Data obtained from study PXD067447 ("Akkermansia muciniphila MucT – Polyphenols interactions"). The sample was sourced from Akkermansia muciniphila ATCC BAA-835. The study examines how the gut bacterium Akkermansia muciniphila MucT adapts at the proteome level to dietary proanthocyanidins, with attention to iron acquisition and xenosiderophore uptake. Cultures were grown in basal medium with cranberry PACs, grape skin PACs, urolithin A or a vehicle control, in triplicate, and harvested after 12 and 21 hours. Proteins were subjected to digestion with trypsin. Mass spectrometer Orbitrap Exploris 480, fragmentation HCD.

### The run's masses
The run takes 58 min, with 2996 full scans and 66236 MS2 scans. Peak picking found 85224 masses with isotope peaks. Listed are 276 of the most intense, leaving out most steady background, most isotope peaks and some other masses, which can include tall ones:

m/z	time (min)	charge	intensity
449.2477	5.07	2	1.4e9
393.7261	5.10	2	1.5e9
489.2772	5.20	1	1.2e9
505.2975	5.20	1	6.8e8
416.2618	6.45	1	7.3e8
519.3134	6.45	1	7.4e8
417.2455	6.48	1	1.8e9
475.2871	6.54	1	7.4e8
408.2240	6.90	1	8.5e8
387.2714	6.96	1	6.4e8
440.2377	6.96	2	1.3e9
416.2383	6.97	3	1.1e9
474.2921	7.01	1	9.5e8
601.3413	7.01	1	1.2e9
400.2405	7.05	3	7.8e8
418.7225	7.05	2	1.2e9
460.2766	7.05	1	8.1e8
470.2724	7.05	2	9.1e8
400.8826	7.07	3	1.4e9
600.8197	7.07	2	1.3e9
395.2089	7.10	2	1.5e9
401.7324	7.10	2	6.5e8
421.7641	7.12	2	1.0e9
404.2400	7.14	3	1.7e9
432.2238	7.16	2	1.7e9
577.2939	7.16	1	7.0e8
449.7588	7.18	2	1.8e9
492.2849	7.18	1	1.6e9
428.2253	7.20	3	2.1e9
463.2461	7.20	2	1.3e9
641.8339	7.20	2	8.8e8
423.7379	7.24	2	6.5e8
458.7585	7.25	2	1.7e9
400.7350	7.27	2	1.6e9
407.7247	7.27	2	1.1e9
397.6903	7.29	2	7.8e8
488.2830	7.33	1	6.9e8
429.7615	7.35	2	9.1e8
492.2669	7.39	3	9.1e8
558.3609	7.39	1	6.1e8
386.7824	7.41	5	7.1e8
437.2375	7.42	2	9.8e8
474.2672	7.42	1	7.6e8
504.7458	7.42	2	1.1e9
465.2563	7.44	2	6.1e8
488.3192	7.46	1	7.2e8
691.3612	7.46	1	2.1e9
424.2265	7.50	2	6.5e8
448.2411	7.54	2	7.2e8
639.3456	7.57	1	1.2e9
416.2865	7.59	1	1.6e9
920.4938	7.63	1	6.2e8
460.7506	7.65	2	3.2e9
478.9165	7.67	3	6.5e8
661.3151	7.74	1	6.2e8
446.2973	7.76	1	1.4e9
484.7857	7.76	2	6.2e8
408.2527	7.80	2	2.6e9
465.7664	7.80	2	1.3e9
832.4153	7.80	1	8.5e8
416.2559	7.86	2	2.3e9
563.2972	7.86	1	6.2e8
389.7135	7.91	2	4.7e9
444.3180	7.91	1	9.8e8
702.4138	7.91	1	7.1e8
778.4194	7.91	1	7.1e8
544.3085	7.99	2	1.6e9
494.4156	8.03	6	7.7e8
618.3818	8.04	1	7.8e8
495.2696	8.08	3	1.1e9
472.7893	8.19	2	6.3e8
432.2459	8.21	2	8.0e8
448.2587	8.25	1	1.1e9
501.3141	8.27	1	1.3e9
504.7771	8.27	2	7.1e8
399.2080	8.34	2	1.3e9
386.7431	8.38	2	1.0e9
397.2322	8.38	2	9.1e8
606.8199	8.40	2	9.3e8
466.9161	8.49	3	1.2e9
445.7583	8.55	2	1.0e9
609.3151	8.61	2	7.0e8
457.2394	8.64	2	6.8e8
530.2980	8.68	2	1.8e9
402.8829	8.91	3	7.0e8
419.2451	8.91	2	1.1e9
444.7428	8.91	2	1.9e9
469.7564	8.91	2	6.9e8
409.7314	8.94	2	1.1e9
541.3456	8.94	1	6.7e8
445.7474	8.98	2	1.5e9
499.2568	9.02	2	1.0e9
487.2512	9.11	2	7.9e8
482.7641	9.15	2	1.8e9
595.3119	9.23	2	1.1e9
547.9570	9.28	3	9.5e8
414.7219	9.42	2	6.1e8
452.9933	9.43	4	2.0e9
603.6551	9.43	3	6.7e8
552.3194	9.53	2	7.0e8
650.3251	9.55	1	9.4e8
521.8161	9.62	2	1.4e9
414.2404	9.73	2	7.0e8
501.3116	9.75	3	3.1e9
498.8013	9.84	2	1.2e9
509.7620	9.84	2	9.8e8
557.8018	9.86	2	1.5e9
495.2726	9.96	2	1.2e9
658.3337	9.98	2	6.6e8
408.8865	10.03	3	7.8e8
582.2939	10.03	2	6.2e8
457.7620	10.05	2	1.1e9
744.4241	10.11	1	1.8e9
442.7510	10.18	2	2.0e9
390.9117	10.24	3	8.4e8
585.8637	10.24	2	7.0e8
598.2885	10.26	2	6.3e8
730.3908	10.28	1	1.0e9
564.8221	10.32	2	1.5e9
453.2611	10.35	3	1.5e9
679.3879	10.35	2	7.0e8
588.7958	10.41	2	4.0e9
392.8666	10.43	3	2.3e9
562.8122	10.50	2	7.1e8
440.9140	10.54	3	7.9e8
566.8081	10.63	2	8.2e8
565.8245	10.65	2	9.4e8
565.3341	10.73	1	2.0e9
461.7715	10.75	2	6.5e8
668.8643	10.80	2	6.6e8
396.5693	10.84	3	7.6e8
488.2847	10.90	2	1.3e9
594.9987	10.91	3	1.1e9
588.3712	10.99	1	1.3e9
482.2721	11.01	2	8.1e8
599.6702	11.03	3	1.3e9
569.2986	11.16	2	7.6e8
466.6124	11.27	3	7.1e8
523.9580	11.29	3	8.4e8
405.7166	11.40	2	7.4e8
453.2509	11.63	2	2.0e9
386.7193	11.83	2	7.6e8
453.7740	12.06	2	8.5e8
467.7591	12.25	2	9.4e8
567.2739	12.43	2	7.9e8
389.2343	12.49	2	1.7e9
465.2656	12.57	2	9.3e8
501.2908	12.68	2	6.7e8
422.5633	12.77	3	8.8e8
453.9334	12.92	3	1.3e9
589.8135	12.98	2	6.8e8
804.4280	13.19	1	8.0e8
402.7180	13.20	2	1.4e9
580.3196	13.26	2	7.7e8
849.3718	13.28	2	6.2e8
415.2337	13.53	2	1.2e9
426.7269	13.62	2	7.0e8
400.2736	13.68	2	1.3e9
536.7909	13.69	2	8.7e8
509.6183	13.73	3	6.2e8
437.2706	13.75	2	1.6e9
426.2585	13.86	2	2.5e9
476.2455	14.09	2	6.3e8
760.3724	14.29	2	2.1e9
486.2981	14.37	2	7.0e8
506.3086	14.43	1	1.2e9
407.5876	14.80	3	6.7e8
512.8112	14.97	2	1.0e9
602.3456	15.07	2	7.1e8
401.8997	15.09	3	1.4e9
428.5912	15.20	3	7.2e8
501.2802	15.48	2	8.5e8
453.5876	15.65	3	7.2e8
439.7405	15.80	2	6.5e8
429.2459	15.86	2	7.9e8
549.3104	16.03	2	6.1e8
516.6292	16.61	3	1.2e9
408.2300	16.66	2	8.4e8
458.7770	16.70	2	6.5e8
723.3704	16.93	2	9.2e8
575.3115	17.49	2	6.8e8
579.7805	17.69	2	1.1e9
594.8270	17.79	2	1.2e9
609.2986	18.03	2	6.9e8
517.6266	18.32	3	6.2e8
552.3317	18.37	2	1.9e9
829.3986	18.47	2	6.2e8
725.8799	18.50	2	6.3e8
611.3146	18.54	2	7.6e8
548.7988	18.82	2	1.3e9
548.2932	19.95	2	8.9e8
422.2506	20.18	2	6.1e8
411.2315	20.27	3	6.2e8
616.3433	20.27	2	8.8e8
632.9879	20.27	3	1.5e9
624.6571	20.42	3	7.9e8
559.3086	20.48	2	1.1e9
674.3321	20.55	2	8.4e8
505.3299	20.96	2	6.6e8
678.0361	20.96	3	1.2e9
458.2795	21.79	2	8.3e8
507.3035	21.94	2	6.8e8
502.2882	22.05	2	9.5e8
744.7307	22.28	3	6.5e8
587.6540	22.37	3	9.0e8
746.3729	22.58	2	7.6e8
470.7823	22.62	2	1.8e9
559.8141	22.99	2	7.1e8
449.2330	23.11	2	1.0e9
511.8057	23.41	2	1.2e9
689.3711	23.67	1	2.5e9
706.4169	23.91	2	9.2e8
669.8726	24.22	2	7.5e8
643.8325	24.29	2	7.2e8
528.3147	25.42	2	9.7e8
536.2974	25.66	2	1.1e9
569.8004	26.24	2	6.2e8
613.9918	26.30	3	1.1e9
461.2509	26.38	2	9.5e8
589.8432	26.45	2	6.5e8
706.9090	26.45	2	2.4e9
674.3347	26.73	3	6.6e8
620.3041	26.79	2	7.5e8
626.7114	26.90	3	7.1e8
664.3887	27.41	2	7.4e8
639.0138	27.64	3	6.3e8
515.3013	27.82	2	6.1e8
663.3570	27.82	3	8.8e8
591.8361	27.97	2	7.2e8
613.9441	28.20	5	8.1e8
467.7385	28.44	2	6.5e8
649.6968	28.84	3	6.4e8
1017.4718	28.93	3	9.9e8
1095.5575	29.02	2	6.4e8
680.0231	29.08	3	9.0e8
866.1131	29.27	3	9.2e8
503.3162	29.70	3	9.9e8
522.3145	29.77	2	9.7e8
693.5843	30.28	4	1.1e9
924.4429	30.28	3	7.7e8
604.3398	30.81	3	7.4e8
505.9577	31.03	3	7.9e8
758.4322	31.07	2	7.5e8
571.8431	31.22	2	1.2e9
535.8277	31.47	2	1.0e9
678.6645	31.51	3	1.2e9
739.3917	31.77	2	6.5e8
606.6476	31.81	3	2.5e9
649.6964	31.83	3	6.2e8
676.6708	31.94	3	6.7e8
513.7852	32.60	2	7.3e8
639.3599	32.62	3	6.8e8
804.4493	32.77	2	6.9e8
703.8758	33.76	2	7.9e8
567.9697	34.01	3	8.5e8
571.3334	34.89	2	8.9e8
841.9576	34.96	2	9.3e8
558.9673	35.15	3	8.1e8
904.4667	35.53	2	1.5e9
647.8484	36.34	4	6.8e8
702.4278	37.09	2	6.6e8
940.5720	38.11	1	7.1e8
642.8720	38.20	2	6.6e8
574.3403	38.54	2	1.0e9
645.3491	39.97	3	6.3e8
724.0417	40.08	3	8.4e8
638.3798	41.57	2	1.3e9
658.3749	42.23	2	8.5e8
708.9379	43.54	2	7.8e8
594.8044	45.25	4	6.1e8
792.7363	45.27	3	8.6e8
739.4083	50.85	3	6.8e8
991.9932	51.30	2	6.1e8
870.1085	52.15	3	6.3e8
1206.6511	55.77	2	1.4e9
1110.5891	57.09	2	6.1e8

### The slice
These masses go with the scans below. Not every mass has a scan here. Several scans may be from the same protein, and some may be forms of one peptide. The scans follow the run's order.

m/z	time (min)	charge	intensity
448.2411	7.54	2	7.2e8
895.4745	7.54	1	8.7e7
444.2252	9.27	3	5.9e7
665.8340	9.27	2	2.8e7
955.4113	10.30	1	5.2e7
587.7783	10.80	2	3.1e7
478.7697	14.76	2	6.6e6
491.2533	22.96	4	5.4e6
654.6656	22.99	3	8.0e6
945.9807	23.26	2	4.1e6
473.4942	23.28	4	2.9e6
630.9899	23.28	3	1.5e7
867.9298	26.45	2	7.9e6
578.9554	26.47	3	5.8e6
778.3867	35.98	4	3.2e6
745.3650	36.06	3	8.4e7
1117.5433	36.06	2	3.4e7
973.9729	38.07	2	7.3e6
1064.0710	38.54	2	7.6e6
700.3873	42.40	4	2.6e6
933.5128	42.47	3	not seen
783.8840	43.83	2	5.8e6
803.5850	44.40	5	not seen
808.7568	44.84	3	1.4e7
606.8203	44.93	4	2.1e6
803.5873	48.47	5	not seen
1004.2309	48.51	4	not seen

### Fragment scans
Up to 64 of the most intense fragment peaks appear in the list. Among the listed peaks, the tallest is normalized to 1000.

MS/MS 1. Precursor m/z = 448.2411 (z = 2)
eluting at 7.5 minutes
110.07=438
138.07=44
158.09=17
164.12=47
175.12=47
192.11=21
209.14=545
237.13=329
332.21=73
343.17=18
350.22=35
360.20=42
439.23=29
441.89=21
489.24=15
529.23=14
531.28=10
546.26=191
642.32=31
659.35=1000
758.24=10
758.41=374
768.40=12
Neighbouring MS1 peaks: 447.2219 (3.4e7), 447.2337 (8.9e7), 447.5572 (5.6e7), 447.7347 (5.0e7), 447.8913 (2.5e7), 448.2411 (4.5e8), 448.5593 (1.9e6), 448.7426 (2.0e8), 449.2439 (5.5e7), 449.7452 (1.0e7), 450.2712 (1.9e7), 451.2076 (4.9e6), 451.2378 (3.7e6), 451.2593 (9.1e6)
Top hit: HVIGENAR [firm, 99%]
Protein: Galactokinase (Amuc_0969, B2UQR6)
Fragment matches: 175.12 = y1, 360.20 = y3, 489.24 = y4, 546.26 = y5, 659.35 = y6, 758.41 = y7, 237.13 = b2, 350.22 = b3, 158.09 = y1-NH3, 343.17 = y3-NH3, 529.23 = y5-NH3, 642.32 = y6-NH3, 332.21 = b3-H2O, 209.14 = a2, 110.07 = H immonium

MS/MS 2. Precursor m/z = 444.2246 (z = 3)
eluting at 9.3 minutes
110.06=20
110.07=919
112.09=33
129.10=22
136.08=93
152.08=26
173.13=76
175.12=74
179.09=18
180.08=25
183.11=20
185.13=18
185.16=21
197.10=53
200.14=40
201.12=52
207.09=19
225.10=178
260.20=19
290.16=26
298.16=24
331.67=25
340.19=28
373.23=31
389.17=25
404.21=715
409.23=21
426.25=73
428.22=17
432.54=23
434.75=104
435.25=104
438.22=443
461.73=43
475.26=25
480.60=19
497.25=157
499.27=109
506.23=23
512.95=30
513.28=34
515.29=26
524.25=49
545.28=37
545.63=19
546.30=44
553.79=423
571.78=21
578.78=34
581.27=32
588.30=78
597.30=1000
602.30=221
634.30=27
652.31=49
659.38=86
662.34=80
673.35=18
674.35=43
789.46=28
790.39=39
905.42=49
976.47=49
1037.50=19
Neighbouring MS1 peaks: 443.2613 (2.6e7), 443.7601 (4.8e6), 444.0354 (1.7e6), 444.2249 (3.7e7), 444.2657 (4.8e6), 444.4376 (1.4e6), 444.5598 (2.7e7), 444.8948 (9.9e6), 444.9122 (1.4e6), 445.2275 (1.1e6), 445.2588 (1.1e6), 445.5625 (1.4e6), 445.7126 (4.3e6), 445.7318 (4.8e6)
Top hit: HSLADGAYGQRR [firm, 99%]
Protein: Galactokinase (Amuc_0969, B2UQR6)
Fragment matches: 175.12 = y1, 340.19 = y5(2+), 404.21 = y7(2+), 461.73 = y8(2+), 497.25 = y9(2+), 553.79 = y10(2+), 597.30 = y11(2+), 225.10 = b2, 524.25 = b5, 581.27 = b6, 652.31 = b7, 578.78 = b11(2+), 499.27 = y4-NH3, 662.34 = y5-NH3, 331.67 = y5-NH3(2+), 790.39 = y7-NH3, 905.42 = y8-NH3, 976.47 = y9-NH3, 588.30 = y11-H2O(2+), 207.09 = b2-H2O, 506.23 = b5-H2O, 634.30 = b7-H2O, 197.10 = a2, 438.22 = parent-H2O(3+), 173.13 = internal SL-CO, 183.11 = internal SL-H2O, 185.13 = internal LA, 201.12 = internal SL, 110.07 = H immonium, 112.09 = R-NH3 immonium, 136.08 = Y immonium

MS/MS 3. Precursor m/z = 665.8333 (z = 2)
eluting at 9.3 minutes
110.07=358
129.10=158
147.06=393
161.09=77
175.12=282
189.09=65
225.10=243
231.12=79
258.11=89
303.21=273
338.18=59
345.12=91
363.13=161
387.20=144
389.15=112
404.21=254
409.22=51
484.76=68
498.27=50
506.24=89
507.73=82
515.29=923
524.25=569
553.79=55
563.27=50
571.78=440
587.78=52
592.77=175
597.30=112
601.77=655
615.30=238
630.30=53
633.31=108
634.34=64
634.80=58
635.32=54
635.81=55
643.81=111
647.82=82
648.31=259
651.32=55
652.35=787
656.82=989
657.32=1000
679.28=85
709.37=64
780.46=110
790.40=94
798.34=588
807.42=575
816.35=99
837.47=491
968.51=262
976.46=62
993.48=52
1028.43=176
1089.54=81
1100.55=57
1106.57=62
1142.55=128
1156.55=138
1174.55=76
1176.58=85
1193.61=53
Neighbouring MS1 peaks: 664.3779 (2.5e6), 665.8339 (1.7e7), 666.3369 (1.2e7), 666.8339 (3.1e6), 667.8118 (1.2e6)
The same neutral mass as scan 2, at another charge and at about the same time. Shared peaks include that scan's b2, b5, y1, y7(2+), y10(2+) and y11(2+).
Top hit: HSLADGAYGQRR [firm, 99%]
Protein: Galactokinase (Amuc_0969, B2UQR6)
Fragment matches: 175.12 = y1, 807.42 = y7, 404.21 = y7(2+), 993.48 = y9, 1106.57 = y10, 553.79 = y10(2+), 1193.61 = y11, 597.30 = y11(2+), 225.10 = b2, 338.18 = b3, 409.22 = b4, 524.25 = b5, 1156.55 = b11, 790.40 = y7-NH3, 976.46 = y9-NH3, 1089.54 = y10-NH3, 1176.58 = y11-NH3, 506.24 = b5-H2O, 656.82 = parent-H2O(2+), 657.32 = parent-NH3(2+), 110.07 = H immonium

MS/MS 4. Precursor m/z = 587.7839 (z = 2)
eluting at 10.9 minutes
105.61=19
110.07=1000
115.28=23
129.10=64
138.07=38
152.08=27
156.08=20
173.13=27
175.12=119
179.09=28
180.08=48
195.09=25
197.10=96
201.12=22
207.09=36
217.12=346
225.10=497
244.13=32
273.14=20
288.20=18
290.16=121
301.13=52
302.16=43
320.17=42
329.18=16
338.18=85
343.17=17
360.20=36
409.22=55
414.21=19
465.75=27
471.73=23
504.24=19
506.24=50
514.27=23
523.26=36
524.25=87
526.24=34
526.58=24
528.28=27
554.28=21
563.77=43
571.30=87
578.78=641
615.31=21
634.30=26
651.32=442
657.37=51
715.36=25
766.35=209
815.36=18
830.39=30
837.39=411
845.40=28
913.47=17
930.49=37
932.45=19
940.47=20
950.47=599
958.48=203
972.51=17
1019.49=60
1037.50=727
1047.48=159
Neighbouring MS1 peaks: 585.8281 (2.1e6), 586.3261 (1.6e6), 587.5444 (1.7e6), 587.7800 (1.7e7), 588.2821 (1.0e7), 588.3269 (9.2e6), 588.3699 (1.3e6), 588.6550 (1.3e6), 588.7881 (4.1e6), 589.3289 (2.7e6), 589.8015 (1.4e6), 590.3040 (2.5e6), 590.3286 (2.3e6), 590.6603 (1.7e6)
Against scan 2, the neutral mass is about 156.10 Da lighter. The peaks in common include that scan's b2, b5 and y1.
Top hit: HSLADGAYGQR [firm, 99%]
Protein: Galactokinase (Amuc_0969, B2UQR6)
Fragment matches: 175.12 = y1, 360.20 = y3, 523.26 = y4, 651.32 = y6, 766.35 = y7, 837.39 = y8, 950.47 = y9, 1037.50 = y10, 225.10 = b2, 338.18 = b3, 409.22 = b4, 524.25 = b5, 815.36 = b8, 343.17 = y3-NH3, 932.45 = y9-H2O, 1019.49 = y10-H2O, 207.09 = b2-H2O, 320.17 = b3-H2O, 506.24 = b5-H2O, 634.30 = b7-H2O, 197.10 = a2, 578.78 = parent-H2O(2+), 173.13 = internal SL-CO, 201.12 = internal SL, 110.07 = H immonium

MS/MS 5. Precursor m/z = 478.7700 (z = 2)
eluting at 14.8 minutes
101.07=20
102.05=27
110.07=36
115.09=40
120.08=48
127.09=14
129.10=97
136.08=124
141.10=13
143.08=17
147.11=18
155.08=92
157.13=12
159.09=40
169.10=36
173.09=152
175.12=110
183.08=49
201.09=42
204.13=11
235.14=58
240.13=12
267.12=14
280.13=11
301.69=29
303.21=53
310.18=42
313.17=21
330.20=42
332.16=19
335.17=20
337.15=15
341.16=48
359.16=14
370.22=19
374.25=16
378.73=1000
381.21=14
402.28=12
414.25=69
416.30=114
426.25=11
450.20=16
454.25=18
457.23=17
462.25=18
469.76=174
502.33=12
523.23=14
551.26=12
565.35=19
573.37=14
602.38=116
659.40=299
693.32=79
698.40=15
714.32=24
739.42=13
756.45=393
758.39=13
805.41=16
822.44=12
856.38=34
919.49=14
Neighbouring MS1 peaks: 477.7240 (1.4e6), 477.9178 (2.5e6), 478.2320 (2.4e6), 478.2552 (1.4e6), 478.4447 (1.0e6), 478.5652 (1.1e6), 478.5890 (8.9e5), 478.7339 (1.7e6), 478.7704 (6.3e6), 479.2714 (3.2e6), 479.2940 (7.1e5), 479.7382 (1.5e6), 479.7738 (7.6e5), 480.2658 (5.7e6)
Top hit: EAPGWIKR [firm, 99%]
Protein: Pseudouridine synthase (Amuc_1442, B2UKZ1)
Fragment matches: 175.12 = y1, 303.21 = y2, 416.30 = y3, 602.38 = y4, 301.69 = y4(2+), 659.40 = y5, 330.20 = y5(2+), 756.45 = y6, 378.73 = y6(2+), 414.25 = y7(2+), 201.09 = b2, 739.42 = y6-NH3, 183.08 = b2-H2O, 280.13 = b3-H2O, 337.15 = b4-H2O, 523.23 = b5-H2O, 102.05 = a1, 173.09 = a2, 469.76 = parent-H2O(2+), 127.09 = internal PG-CO, 141.10 = internal AP-CO, 155.08 = internal PG, 169.10 = internal AP, 341.16 = internal PGW, 454.25 = internal PGWI, 159.09 = W immonium

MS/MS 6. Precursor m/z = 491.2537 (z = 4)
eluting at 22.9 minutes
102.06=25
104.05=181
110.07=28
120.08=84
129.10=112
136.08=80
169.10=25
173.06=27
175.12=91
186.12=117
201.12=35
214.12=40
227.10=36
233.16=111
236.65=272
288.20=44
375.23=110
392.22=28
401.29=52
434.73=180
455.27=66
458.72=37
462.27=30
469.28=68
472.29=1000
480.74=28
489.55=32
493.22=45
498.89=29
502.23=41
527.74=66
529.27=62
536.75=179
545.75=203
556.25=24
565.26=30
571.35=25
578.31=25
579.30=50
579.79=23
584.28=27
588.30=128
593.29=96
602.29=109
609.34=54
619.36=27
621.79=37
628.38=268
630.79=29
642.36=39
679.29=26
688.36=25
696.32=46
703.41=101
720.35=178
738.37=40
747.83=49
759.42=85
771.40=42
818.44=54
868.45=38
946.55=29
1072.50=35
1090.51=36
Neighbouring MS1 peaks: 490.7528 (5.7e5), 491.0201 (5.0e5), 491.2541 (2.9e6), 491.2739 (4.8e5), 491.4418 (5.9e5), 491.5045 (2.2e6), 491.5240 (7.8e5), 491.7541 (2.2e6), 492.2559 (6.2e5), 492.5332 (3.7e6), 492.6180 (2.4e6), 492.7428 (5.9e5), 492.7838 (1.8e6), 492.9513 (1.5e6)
Top hit: RKQC(+71.04)EEASSIMGVPSLR [fair, 65%]
Protein: Galactokinase (Amuc_0969, B2UQR6), if the peptide is right
Fragment matches: 175.12 = y1, 288.20 = y2, 375.23 = y3, 472.29 = y4, 236.65 = y4(2+), 571.35 = y5, 628.38 = y6, 759.42 = y7, 458.72 = b7(2+), 502.23 = b8(2+), 545.75 = b9(2+), 602.29 = b10(2+), 696.32 = b12(2+), 493.22 = b8-H2O(2+), 536.75 = b9-H2O(2+), 593.29 = b10-H2O(2+), 201.12 = internal SI, 102.06 = E immonium, 104.05 = M immonium

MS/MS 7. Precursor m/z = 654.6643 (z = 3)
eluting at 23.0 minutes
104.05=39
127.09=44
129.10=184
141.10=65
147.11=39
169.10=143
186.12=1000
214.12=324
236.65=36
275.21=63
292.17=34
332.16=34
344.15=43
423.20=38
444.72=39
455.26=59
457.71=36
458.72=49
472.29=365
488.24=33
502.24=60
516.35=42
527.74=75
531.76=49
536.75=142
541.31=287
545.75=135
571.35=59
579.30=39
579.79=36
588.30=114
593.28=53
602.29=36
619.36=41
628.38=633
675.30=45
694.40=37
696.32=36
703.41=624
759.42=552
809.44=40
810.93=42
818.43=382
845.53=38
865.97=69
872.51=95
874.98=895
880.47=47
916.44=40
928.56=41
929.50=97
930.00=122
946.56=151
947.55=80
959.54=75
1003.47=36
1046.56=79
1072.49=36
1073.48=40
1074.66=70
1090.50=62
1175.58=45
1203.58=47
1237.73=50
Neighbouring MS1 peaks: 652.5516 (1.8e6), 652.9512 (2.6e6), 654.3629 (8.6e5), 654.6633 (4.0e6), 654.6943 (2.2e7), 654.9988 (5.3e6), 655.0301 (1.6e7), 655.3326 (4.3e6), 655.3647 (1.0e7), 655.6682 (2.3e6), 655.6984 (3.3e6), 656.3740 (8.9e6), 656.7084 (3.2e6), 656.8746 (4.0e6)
Top hit: RKQC(+71.04)EEASSIMGVPSLR [speculative, 35%]
Protein: Galactokinase (Amuc_0969, B2UQR6), if the peptide is right
Fragment matches: 472.29 = y4, 236.65 = y4(2+), 571.35 = y5, 628.38 = y6, 759.42 = y7, 872.51 = y8, 959.54 = y9, 1046.56 = y10, 423.20 = b6(2+), 916.44 = b7, 458.72 = b7(2+), 1003.47 = b8, 502.24 = b8(2+), 1090.50 = b9, 545.75 = b9(2+), 1203.58 = b10, 602.29 = b10(2+), 696.32 = b12(2+), 455.26 = y4-NH3, 1072.49 = b9-H2O, 1073.48 = b9-NH3, 536.75 = b9-H2O(2+), 593.28 = b10-H2O(2+), 1175.58 = a10, 104.05 = M immonium

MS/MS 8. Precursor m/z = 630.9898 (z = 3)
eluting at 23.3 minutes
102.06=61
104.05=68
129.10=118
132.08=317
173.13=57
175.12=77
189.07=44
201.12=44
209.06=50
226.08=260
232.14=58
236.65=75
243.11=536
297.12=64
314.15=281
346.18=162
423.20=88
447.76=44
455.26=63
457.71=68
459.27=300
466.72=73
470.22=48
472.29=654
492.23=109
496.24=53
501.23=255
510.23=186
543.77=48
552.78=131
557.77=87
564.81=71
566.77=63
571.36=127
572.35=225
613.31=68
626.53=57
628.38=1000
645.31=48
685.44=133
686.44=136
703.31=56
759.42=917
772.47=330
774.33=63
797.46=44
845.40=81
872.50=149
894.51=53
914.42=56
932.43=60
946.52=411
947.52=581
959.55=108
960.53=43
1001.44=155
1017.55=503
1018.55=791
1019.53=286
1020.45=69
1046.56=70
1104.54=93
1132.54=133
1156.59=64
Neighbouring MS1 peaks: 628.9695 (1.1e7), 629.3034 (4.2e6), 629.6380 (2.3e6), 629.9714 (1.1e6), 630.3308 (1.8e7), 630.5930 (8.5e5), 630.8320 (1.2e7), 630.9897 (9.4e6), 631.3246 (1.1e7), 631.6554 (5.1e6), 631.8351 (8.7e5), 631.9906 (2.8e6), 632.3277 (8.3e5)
Top hit: RKQCEEASSIMGVPSLR [firm, 99%]
Protein: Galactokinase (Amuc_0969, B2UQR6)
Fragment matches: 175.12 = y1, 472.29 = y4, 236.65 = y4(2+), 571.36 = y5, 628.38 = y6, 759.42 = y7, 872.50 = y8, 1046.56 = y10, 645.31 = b5, 845.40 = b7, 423.20 = b7(2+), 932.43 = b8, 466.72 = b8(2+), 510.23 = b9(2+), 1132.54 = b10, 566.77 = b10(2+), 455.26 = y4-NH3, 914.42 = b8-H2O, 457.71 = b8-H2O(2+), 1001.44 = b9-H2O, 501.23 = b9-H2O(2+), 557.77 = b10-H2O(2+), 173.13 = internal SI-CO, 189.07 = internal MG, 201.12 = internal SI, 102.06 = E immonium, 104.05 = M immonium

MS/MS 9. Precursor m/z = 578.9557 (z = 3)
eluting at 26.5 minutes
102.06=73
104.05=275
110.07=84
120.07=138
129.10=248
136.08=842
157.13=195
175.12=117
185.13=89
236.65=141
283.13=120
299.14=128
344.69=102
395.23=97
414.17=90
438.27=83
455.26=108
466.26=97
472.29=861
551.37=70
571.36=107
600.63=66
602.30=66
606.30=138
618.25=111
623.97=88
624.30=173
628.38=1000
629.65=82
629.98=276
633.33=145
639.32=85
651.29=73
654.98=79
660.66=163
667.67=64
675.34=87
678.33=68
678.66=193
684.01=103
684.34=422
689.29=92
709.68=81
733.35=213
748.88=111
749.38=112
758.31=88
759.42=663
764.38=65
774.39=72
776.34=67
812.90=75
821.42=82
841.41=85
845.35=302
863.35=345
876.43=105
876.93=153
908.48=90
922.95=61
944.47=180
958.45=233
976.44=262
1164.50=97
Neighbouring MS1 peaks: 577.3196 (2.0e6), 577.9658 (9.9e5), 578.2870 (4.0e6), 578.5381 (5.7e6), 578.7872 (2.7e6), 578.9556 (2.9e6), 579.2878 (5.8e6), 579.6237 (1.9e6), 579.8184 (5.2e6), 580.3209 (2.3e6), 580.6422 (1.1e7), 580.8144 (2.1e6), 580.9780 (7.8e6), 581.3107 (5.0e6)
Against scan 8, this peptide measures about 156.10 Da lighter. Recurring here: that scan's y1, y4, y4(2+), y5, y6 and y7. Shifted by that mass: that scan's b7 to 689.29 (b6 here), b10 to 976.44 (b9 here).
Top hit: KQCEEASSIMGVPSLR [firm, 99%]
Protein: Galactokinase (Amuc_0969, B2UQR6)
Fragment matches: 175.12 = y1, 472.29 = y4, 236.65 = y4(2+), 571.36 = y5, 628.38 = y6, 759.42 = y7, 618.25 = b5, 689.29 = b6, 863.35 = b8, 976.44 = b9, 1164.50 = b11, 455.26 = y4-NH3, 758.31 = b7-H2O, 845.35 = b8-H2O, 102.06 = E immonium, 104.05 = M immonium

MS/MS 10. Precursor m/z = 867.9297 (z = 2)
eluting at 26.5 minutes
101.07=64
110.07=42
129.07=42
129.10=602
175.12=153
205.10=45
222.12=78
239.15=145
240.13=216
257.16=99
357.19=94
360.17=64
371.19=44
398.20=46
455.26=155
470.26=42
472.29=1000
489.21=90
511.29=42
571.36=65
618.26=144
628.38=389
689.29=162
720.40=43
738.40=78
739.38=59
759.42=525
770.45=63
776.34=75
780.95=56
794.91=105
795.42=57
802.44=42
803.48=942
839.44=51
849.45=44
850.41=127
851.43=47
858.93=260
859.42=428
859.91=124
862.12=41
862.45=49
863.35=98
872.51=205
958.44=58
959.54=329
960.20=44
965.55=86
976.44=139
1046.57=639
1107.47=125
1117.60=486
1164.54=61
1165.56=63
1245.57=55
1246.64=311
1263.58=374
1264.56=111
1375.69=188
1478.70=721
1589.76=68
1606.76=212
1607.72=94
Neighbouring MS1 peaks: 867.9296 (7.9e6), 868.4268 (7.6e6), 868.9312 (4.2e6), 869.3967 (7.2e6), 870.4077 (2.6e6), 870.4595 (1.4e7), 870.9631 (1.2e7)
The same neutral mass as scan 9, in a different charge state and at about the same time. Shared peaks include that scan's b6, b8, b9, y1, y4, y5, y6 and y7.
Top hit: KQCEEASSIMGVPSLR [firm, 99%]
Protein: Galactokinase (Amuc_0969, B2UQR6)
Fragment matches: 175.12 = y1, 472.29 = y4, 571.36 = y5, 628.38 = y6, 759.42 = y7, 872.51 = y8, 959.54 = y9, 1046.57 = y10, 1117.60 = y11, 1246.64 = y12, 1375.69 = y13, 1478.70 = y14, 1606.76 = y15, 257.16 = b2, 360.17 = b3, 489.21 = b4, 618.26 = b5, 689.29 = b6, 776.34 = b7, 863.35 = b8, 976.44 = b9, 1107.47 = b10, 1263.58 = b12, 455.26 = y4-NH3, 239.15 = b2-H2O, 240.13 = b2-NH3, 958.44 = b9-H2O, 1245.57 = b12-H2O, 858.93 = parent-H2O(2+), 859.42 = parent-NH3(2+), 101.07 = Q immonium

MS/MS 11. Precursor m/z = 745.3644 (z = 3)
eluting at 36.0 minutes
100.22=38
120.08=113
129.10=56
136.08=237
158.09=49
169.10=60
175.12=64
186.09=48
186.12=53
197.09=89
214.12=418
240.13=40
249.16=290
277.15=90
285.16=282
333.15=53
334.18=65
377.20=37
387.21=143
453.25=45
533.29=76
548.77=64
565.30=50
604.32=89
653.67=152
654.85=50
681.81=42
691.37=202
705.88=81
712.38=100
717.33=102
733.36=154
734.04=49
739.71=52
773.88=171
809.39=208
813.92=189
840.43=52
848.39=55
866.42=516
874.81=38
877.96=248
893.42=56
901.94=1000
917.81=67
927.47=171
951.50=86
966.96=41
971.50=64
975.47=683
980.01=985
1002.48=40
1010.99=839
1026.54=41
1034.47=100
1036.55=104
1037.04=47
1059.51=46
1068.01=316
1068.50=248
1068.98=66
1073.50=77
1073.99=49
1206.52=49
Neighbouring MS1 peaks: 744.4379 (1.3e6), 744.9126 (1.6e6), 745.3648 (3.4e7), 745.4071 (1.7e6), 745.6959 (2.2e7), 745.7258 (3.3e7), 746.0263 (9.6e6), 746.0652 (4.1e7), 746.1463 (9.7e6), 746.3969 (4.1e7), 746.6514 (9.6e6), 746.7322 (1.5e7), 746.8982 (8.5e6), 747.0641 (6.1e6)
Top hit: VNAFANALARGDWDEAGVAMR [firm, 99%]
Protein: Galactokinase (Amuc_0969, B2UQR6)
Fragment matches: 175.12 = y1, 377.20 = y3, 533.29 = y5, 604.32 = y6, 733.36 = y7, 848.39 = y8, 1034.47 = y9, 1206.52 = y11, 681.81 = y12(2+), 717.33 = y13(2+), 773.88 = y14(2+), 809.39 = y15(2+), 866.42 = y16(2+), 901.94 = y17(2+), 975.47 = y18(2+), 1010.99 = y19(2+), 1068.01 = y20(2+), 214.12 = b2, 285.16 = b3, 158.09 = y1-NH3, 893.42 = y17-NH3(2+), 966.96 = y18-NH3(2+), 1002.48 = y19-NH3(2+), 197.09 = b2-NH3, 186.12 = a2, 186.09 = internal NA, 333.15 = internal NAF, 120.08 = F immonium
Likely also present: YLGFKTDRDIVSQFYNIR (3+), giving 277.15 = b2, 334.18 = b3, 565.30 = y4, 712.38 = y5, 840.43 = y6, 927.47 = y7, 1026.54 = y8

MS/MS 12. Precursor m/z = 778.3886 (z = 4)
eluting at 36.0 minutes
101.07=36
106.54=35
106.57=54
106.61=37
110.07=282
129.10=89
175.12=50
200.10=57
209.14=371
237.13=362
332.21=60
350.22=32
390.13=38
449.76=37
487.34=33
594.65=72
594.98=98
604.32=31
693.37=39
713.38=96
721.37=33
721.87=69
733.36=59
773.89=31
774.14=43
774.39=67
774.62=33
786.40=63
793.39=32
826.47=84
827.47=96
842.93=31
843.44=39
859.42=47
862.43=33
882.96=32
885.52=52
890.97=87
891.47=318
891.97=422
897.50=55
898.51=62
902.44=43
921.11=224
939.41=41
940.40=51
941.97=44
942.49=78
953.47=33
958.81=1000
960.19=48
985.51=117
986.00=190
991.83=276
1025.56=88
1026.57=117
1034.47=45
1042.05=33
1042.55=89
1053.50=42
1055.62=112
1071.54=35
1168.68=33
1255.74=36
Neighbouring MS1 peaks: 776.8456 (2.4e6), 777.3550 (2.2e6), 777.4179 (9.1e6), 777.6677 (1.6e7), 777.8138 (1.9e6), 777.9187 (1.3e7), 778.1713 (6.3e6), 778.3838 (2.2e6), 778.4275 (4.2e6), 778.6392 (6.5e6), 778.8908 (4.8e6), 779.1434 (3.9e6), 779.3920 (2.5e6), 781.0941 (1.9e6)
Compared with scan 11, the neutral mass is about 876.45 Da heavier. The peaks in common include scan 11's y1, y6, y7 and y9.
Top hit: HVIGENARVNAFANALARGDWDEAGVAMR [good, 90%]
Protein: Galactokinase (Amuc_0969, B2UQR6)
Fragment matches: 175.12 = y1, 604.32 = y6, 733.36 = y7, 1034.47 = y9, 921.11 = y26(3+), 958.81 = y27(3+), 991.83 = y28(3+), 237.13 = b2, 350.22 = b3, 721.37 = b7, 793.39 = b22(3+), 332.21 = b3-H2O, 774.39 = b15-NH3(2+), 209.14 = a2, 693.37 = a7, 773.89 = parent-H2O(4+), 774.14 = parent-NH3(4+), 110.07 = H immonium
Likely also present: KLDAGDIIAQISTPLEGSETGGTLHDKLAR (4+), giving 487.34 = y4, 713.38 = b7, 826.47 = b8, 897.50 = b9, 1025.56 = b10

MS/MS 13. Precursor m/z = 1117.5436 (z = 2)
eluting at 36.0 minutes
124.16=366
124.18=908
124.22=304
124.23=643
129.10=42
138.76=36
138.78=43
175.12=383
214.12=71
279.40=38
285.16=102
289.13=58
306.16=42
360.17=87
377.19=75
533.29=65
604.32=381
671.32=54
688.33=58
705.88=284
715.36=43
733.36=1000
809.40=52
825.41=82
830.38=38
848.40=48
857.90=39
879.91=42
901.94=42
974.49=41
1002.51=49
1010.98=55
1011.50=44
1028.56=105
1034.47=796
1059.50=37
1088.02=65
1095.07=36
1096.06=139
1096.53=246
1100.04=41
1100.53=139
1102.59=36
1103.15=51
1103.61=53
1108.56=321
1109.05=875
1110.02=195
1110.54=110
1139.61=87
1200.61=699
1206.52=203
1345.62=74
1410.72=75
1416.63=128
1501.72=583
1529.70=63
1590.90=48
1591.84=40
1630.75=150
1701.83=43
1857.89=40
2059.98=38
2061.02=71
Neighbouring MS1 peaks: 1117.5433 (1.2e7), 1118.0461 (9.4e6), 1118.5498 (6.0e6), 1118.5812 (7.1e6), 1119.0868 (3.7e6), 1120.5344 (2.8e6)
Same neutral mass as scan 11, in a different charge state and at about the same time. The peaks in common include that scan's y6, y7, y8, y9, y11, y15(2+), y17(2+) and y19(2+).
Top hit: VNAFANALARGDWDEAGVAMR [firm, 99%]
Protein: Galactokinase (Amuc_0969, B2UQR6)
Fragment matches: 175.12 = y1, 306.16 = y2, 377.19 = y3, 533.29 = y5, 604.32 = y6, 733.36 = y7, 848.40 = y8, 1034.47 = y9, 1206.52 = y11, 809.40 = y15(2+), 901.94 = y17(2+), 1010.98 = y19(2+), 214.12 = b2, 285.16 = b3, 1028.56 = b10, 1200.61 = b12, 1501.72 = b14, 1630.75 = b15, 879.91 = b17(2+), 1857.89 = b18, 2059.98 = b20, 289.13 = y2-NH3, 360.17 = y3-NH3, 715.36 = y7-H2O, 830.38 = y8-H2O, 1416.63 = y13-NH3, 1529.70 = y14-NH3, 857.90 = y16-NH3(2+), 1059.50 = y20-NH3(2+), 671.32 = b7-NH3, 1109.05 = parent-NH3(2+)

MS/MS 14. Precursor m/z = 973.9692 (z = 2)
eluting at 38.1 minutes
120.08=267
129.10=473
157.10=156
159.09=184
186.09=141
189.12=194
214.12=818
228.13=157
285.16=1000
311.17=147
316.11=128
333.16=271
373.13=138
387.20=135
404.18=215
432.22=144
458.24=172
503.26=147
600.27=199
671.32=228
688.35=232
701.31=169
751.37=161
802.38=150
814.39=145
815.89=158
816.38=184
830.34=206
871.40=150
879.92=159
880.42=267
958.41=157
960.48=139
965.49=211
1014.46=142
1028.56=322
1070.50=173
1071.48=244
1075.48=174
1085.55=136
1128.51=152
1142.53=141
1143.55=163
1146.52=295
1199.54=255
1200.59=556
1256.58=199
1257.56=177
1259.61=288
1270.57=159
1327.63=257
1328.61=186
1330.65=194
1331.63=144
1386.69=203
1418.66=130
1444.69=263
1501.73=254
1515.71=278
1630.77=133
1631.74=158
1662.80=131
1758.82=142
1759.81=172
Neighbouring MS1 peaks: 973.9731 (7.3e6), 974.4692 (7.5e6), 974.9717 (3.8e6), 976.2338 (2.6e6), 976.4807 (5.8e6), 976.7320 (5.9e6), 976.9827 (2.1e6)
Compared with scan 13, this peptide measures about 287.15 Da lighter. Shared peaks include scan 13's b2, b3, b10, b12, b14, b15 and b17(2+).
Top hit: VNAFANALARGDWDEAGVA [firm, 99%]
Protein: Galactokinase (Amuc_0969, B2UQR6)
Fragment matches: 189.12 = y2, 1075.48 = y10, 1146.52 = y11, 1259.61 = y12, 1330.65 = y13, 1444.69 = y14, 1515.71 = y15, 1662.80 = y16, 214.12 = b2, 285.16 = b3, 432.22 = b4, 503.26 = b5, 688.35 = b7, 1028.56 = b10, 1200.59 = b12, 1386.69 = b13, 1501.73 = b14, 751.37 = b14(2+), 1630.77 = b15, 815.89 = b15(2+), 1758.82 = b17, 879.92 = b17(2+), 228.13 = y3-H2O, 1128.51 = y11-H2O, 600.27 = b6-NH3, 671.32 = b7-NH3, 871.40 = b17-NH3(2+), 129.10 = internal GV-CO, 157.10 = internal GV, 186.09 = internal NA, 316.11 = internal DEA, 333.16 = internal NAF, 373.13 = internal DEAG, 120.08 = F immonium, 159.09 = W immonium, 880.42 = b17(2+) M+1, 1759.81 = b17 M+1

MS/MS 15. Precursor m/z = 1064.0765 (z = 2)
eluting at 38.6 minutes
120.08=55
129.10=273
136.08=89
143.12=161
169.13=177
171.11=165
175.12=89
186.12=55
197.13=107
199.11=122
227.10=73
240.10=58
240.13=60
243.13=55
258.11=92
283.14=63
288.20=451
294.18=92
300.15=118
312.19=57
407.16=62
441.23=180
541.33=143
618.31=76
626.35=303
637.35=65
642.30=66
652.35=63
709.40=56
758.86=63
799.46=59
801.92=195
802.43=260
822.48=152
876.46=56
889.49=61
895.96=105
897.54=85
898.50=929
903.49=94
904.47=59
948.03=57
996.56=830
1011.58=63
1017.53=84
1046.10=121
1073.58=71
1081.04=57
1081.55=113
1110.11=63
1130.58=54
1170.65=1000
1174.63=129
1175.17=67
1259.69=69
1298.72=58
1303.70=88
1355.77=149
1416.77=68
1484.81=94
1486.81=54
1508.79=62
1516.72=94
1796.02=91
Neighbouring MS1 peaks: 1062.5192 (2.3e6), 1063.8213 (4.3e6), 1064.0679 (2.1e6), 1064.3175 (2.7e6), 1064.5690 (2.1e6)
Top hit: no confident match

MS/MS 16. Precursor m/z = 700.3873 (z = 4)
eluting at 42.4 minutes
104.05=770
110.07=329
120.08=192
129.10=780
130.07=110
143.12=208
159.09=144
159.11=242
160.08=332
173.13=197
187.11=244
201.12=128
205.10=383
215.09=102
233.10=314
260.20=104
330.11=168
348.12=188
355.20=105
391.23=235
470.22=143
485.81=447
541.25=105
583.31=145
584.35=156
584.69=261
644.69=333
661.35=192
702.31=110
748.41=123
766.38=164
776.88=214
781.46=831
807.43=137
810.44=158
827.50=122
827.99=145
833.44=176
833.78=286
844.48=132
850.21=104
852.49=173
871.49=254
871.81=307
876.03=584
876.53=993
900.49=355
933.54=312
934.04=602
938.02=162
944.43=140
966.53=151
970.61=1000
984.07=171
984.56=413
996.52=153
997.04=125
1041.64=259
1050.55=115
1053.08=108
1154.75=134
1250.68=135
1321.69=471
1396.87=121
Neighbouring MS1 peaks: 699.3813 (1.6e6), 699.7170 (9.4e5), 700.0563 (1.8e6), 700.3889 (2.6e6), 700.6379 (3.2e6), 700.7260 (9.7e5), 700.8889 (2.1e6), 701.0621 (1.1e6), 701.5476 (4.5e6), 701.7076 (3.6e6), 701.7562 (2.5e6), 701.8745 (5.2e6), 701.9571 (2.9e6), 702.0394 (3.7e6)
Top hit: VSIGSLHLDSLNLKPGEWAPIRPDAL [good, 90%]
Protein: Pseudouridine synthase (Amuc_1442, B2UKZ1)
Fragment matches: 781.46 = y7, 391.23 = y7(2+), 852.49 = y8, 1321.69 = y12, 661.35 = y12(2+), 996.52 = y18(2+), 1053.08 = y19(2+), 833.78 = y23(3+), 871.49 = y24(3+), 900.49 = y25(3+), 187.11 = b2, 159.11 = a2, 110.07 = H immonium, 159.09 = W immonium

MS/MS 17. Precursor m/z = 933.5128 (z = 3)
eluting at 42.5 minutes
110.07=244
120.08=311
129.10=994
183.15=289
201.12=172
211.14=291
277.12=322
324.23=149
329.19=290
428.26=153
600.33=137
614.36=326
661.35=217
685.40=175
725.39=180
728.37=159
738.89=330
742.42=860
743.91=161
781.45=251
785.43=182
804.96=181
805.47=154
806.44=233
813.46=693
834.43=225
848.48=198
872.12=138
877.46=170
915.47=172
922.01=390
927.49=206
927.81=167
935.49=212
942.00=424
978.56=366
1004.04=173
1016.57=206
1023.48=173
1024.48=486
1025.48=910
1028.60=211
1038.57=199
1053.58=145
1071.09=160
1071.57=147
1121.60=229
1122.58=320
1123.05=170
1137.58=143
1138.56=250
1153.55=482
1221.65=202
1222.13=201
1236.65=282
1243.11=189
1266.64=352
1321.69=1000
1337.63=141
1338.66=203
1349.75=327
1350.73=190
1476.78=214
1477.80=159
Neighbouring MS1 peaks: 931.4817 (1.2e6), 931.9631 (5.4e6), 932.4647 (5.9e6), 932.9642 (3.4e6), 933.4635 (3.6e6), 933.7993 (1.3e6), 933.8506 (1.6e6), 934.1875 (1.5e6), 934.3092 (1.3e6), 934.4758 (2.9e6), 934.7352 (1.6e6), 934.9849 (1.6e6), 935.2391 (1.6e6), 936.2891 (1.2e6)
The same neutral mass as scan 16, at another charge and at about the same time. Shared peaks include that scan's y7, y12 and y12(2+).
Top hit: VSIGSLHLDSLNLKPGEWAPIRPDAL [good, 90%]
Protein: Pseudouridine synthase (Amuc_1442, B2UKZ1)
Fragment matches: 781.45 = y7, 1038.57 = y9, 1321.69 = y12, 661.35 = y12(2+), 725.39 = y13(2+), 1121.60 = y20(2+), 1221.65 = y22(2+), 1236.65 = b12, 1349.75 = b13, 927.49 = parent-H2O(3+), 110.07 = H immonium

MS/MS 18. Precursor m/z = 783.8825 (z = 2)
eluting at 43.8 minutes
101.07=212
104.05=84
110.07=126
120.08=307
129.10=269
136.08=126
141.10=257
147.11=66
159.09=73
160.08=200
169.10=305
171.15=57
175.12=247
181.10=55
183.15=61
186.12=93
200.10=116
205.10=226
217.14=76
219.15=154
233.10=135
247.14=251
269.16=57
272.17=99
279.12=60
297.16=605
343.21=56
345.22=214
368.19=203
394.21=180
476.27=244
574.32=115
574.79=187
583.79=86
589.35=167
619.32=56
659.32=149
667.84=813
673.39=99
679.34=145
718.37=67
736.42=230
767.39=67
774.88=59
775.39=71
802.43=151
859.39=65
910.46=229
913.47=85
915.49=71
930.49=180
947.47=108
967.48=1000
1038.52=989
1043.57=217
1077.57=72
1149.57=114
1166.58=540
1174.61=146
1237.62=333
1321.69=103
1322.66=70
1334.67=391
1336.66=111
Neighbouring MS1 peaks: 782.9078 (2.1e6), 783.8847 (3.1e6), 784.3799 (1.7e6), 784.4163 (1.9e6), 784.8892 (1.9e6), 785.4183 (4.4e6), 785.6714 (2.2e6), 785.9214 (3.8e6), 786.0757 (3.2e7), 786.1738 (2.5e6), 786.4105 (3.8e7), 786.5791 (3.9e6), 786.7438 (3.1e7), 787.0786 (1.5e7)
Top hit: no confident match

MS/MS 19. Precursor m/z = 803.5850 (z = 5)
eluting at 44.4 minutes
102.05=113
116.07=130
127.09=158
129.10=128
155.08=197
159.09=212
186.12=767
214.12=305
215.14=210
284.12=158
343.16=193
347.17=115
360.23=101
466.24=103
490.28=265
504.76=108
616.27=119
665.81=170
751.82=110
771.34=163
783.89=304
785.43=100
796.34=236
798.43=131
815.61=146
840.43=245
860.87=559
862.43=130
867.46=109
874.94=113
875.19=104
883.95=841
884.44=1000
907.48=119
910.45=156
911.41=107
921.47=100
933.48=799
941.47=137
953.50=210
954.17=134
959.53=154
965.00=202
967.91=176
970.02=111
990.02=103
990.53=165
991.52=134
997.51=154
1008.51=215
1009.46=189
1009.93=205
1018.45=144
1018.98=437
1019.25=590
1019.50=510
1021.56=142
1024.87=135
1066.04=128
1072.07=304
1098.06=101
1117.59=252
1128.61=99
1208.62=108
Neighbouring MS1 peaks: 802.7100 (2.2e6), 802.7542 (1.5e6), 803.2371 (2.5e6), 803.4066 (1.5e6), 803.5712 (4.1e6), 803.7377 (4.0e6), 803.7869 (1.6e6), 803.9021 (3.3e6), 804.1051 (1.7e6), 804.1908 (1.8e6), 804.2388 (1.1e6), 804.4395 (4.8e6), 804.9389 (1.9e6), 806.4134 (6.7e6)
Top hit: GSHASLRDDYEVSCAEVDTLVSLC(+71.04)DRIPSASSIYGAR [speculative, 35%]
Protein: Galactokinase (Amuc_0969, B2UQR6), if the peptide is right
Fragment matches: 466.24 = y4, 1008.51 = y10, 504.76 = y10(2+), 783.89 = y14(2+), 840.43 = y15(2+), 883.95 = y16(2+), 933.48 = y17(2+), 990.02 = y18(2+), 1098.06 = y20(2+), 616.27 = b11(2+), 665.81 = b12(2+), 796.34 = b15(2+), 860.87 = b16(2+), 967.91 = b18(2+), 1018.45 = b19(2+), 874.94 = y16-H2O(2+), 751.82 = b14-H2O(2+), 1009.93 = b19-NH3(2+), 343.16 = internal PSAS, 102.05 = E immonium, 884.44 = y16(2+) M+1, 990.53 = y18(2+) M+1

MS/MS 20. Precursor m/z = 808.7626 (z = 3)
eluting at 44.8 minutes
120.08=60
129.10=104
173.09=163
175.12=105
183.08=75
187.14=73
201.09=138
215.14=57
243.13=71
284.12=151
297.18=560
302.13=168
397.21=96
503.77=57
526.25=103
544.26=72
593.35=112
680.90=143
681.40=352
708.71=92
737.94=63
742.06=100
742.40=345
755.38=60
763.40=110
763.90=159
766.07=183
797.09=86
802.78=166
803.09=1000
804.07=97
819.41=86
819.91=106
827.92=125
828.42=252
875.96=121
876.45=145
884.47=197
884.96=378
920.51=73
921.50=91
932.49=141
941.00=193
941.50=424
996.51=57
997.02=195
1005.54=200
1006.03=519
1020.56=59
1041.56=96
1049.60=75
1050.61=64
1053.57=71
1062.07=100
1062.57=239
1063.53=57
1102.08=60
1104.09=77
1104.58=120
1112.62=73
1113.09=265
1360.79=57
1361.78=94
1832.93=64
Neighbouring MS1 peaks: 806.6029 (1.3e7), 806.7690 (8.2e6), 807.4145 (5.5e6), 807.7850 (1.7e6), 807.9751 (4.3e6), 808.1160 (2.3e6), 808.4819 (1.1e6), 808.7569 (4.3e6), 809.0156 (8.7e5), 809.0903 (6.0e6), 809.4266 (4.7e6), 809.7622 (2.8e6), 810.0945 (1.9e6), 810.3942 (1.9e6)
Top hit: EATLELLESFREQLGDVRYR [good, 90%]
Protein: Galactokinase (Amuc_0969, B2UQR6)
Fragment matches: 175.12 = y1, 593.35 = y4, 297.18 = y4(2+), 503.77 = y8(2+), 763.40 = y12(2+), 827.92 = y13(2+), 884.47 = y14(2+), 941.00 = y15(2+), 1062.07 = y17(2+), 742.06 = y18(3+), 201.09 = b2, 302.13 = b3, 544.26 = b5, 819.41 = y13-NH3(2+), 932.49 = y15-NH3(2+), 996.51 = y16-H2O(2+), 997.02 = y16-NH3(2+), 183.08 = b2-H2O, 284.12 = b3-H2O, 397.21 = b4-H2O, 526.25 = b5-H2O, 173.09 = a2, 803.09 = parent-NH3(3+), 187.14 = internal TL-CO, 215.14 = internal TL, 243.13 = internal LE, 120.08 = F immonium, 763.90 = y12(2+) M+1, 819.91 = y13-NH3(2+) M+1, 884.96 = y14(2+) M+1, 941.50 = y15(2+) M+1, 1062.57 = y17(2+) M+1

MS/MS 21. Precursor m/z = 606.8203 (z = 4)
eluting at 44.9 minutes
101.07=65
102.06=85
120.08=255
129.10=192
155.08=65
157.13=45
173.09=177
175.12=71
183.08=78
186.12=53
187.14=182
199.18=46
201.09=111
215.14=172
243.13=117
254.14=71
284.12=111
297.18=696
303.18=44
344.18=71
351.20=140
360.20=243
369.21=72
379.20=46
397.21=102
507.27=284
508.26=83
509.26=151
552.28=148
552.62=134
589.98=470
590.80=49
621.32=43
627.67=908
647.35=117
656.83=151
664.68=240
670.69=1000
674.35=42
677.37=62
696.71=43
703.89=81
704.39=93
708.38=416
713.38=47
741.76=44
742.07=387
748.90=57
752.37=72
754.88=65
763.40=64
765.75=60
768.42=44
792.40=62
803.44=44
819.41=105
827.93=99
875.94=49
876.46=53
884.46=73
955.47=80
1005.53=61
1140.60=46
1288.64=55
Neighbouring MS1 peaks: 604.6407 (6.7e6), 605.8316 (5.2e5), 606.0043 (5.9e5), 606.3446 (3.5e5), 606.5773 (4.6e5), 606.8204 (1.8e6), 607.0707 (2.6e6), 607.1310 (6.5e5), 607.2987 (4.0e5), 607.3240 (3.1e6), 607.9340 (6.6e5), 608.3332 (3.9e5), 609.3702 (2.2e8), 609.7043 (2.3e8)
The same neutral mass as scan 20, in a different charge state and at about the same time. Shared peaks include that scan's b2, y1, y4(2+), y12(2+), y13(2+), y14(2+) and y18(3+).
Top hit: EATLELLESFREQLGDVRYR [firm, 99%]
Protein: Galactokinase (Amuc_0969, B2UQR6)
Fragment matches: 175.12 = y1, 297.18 = y4(2+), 708.38 = y5, 379.20 = y9(3+), 763.40 = y12(2+), 509.26 = y12(3+), 827.93 = y13(2+), 552.28 = y13(3+), 884.46 = y14(2+), 589.98 = y14(3+), 627.67 = y15(3+), 1005.53 = y16(2+), 670.69 = y16(3+), 742.07 = y18(3+), 765.75 = y19(3+), 201.09 = b2, 754.88 = y12-NH3(2+), 819.41 = y13-NH3(2+), 875.94 = y14-NH3(2+), 183.08 = b2-H2O, 284.12 = b3-H2O, 397.21 = b4-H2O, 102.06 = a1, 173.09 = a2, 187.14 = internal TL-CO, 215.14 = internal TL, 243.13 = internal LE, 344.18 = internal TLE, 101.07 = Q immonium, 120.08 = F immonium
Likely also present: KYTDIMKTQALIQALTAGKYDAVFGGAR (5+), giving 303.18 = y3, 360.20 = y4, 507.27 = y5, 677.37 = y7, 752.37 = b6, 792.40 = y8, 955.47 = y9

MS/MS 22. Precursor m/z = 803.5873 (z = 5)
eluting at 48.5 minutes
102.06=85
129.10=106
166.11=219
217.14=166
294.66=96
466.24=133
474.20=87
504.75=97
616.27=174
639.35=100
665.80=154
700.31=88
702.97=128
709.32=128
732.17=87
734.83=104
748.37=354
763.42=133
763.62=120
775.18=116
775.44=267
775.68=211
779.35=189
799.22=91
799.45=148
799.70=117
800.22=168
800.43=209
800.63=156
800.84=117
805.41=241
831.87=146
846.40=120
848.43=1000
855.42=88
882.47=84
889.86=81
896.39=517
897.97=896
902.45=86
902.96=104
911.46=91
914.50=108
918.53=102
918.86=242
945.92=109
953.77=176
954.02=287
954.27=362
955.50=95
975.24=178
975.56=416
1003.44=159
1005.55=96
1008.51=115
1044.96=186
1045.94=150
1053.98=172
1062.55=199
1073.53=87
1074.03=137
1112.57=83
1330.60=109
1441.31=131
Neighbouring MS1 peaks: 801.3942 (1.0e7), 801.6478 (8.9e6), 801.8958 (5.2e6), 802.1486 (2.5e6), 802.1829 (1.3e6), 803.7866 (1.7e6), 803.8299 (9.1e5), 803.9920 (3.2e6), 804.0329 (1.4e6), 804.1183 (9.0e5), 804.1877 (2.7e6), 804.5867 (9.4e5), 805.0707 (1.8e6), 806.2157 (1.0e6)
Top hit: GSHASLRDDYEVSC(+71.04)AEVDTLVSLCDRIPSASSIYGAR [tentative, 40%]
Protein: Galactokinase (Amuc_0969, B2UQR6), if the peptide is right
Fragment matches: 466.24 = y4, 911.46 = y9, 1008.51 = y10, 504.75 = y10(2+), 639.35 = y12(2+), 748.37 = y14(2+), 848.43 = y16(2+), 897.97 = y17(2+), 1062.55 = y20(2+), 616.27 = b11(2+), 1330.60 = b12, 665.80 = b12(2+), 709.32 = b13(2+), 831.87 = b15(2+), 896.39 = b16(2+), 945.92 = b17(2+), 1003.44 = b18(2+), 1053.98 = b19(2+), 702.97 = b19(3+), 700.31 = b13-H2O(2+), 1044.96 = b19-H2O(2+), 474.20 = internal C(+71.04)AEV, 102.06 = E immonium

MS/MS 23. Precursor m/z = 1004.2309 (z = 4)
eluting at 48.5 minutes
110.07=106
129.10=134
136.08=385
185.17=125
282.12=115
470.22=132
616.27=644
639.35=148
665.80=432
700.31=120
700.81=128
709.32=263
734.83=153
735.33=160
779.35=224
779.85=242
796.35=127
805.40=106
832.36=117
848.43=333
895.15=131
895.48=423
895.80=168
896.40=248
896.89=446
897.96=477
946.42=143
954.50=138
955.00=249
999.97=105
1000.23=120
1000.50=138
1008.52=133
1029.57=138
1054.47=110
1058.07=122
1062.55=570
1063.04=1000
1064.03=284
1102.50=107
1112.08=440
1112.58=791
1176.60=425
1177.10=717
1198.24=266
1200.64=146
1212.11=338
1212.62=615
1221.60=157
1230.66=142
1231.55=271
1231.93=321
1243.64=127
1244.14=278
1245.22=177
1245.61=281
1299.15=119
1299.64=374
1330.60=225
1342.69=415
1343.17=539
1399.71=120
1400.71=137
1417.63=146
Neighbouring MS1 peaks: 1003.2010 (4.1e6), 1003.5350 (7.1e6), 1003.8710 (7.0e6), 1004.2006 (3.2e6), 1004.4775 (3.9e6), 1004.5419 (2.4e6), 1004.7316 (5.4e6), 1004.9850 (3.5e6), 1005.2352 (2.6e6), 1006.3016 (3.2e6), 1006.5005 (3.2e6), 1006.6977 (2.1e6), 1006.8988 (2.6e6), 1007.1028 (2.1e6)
Top hit: GSHASLRDDYEVSC(+71.04)AEVDTLVSLCDRIPSASSIYGAR [tentative, 40%]
Protein: Galactokinase (Amuc_0969, B2UQR6), if the peptide is right
Fragment matches: 1008.52 = y10, 639.35 = y12(2+), 848.43 = y16(2+), 897.96 = y17(2+), 954.50 = y18(2+), 1062.55 = y20(2+), 1112.08 = y21(2+), 1176.60 = y22(2+), 1212.11 = y23(2+), 1299.15 = y24(2+), 282.12 = b3, 470.22 = b9(2+), 1102.50 = b10, 1231.55 = b11, 616.27 = b11(2+), 1330.60 = b12, 665.80 = b12(2+), 1417.63 = b13, 709.32 = b13(2+), 796.35 = b14(2+), 896.40 = b16(2+), 700.31 = b13-H2O(2+), 700.81 = b13-NH3(2+), 999.97 = parent-NH3(4+), 110.07 = H immonium, 136.08 = Y immonium, 955.00 = y18(2+) M+1, 1063.04 = y20(2+) M+1, 1112.58 = y21(2+) M+1, 1177.10 = y22(2+) M+1, 1212.62 = y23(2+) M+1

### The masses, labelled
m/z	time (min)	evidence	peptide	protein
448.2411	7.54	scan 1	HVIGENAR	Galactokinase (B2UQR6)
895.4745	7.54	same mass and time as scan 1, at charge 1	HVIGENAR	Galactokinase (B2UQR6)
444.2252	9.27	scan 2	HSLADGAYGQRR	Galactokinase (B2UQR6)
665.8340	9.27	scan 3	HSLADGAYGQRR	Galactokinase (B2UQR6)
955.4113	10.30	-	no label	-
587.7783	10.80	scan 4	HSLADGAYGQR	Galactokinase (B2UQR6)
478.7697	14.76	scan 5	EAPGWIKR	Pseudouridine synthase (B2UKZ1)
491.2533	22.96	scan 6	RKQC(+71.04)EEASSIMGVPSLR (uncertain)	Galactokinase (B2UQR6), if the peptide is right
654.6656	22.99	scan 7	RKQC(+71.04)EEASSIMGVPSLR (only a guess)	Galactokinase (B2UQR6), if the peptide is right
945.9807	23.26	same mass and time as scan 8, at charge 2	RKQCEEASSIMGVPSLR	Galactokinase (B2UQR6)
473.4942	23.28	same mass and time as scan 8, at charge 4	RKQCEEASSIMGVPSLR	Galactokinase (B2UQR6)
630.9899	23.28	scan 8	RKQCEEASSIMGVPSLR	Galactokinase (B2UQR6)
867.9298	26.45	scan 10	KQCEEASSIMGVPSLR	Galactokinase (B2UQR6)
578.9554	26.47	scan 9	KQCEEASSIMGVPSLR	Galactokinase (B2UQR6)
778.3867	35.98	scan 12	HVIGENARVNAFANALARGDWDEAGVAMR	Galactokinase (B2UQR6)
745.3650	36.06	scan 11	VNAFANALARGDWDEAGVAMR	Galactokinase (B2UQR6)
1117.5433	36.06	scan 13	VNAFANALARGDWDEAGVAMR	Galactokinase (B2UQR6)
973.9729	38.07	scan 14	VNAFANALARGDWDEAGVA	Galactokinase (B2UQR6)
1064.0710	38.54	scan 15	no label	-
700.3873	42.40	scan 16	VSIGSLHLDSLNLKPGEWAPIRPDAL	Pseudouridine synthase (B2UKZ1)
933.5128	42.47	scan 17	VSIGSLHLDSLNLKPGEWAPIRPDAL	Pseudouridine synthase (B2UKZ1)
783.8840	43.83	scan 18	no label	-
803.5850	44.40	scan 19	GSHASLRDDYEVSCAEVDTLVSLC(+71.04)DRIPSASSIYGAR (only a guess)	Galactokinase (B2UQR6), if the peptide is right
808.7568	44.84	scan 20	EATLELLESFREQLGDVRYR	Galactokinase (B2UQR6)
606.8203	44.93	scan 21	EATLELLESFREQLGDVRYR	Galactokinase (B2UQR6)
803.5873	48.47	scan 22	GSHASLRDDYEVSC(+71.04)AEVDTLVSLCDRIPSASSIYGAR (only a guess)	Galactokinase (B2UQR6), if the peptide is right
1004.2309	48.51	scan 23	GSHASLRDDYEVSC(+71.04)AEVDTLVSLCDRIPSASSIYGAR (only a guess)	Galactokinase (B2UQR6), if the peptide is right

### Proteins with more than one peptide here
- Scans 1, 2, 3, 4, 8, 9, 10, 11, 12, 13, 14, 20 and 21: 9 peptides of Galactokinase (Amuc_0969, B2UQR6). These scans cover residues 221-268 and 272-300 of its 392 residues. Scans 6, 7, 19, 22 and 23 may belong here too.
- Scans 5, 16 and 17: 2 peptides of Pseudouridine synthase (Amuc_1442, B2UKZ1). These scans cover residues 17-24 and 205-230 of its 230 residues.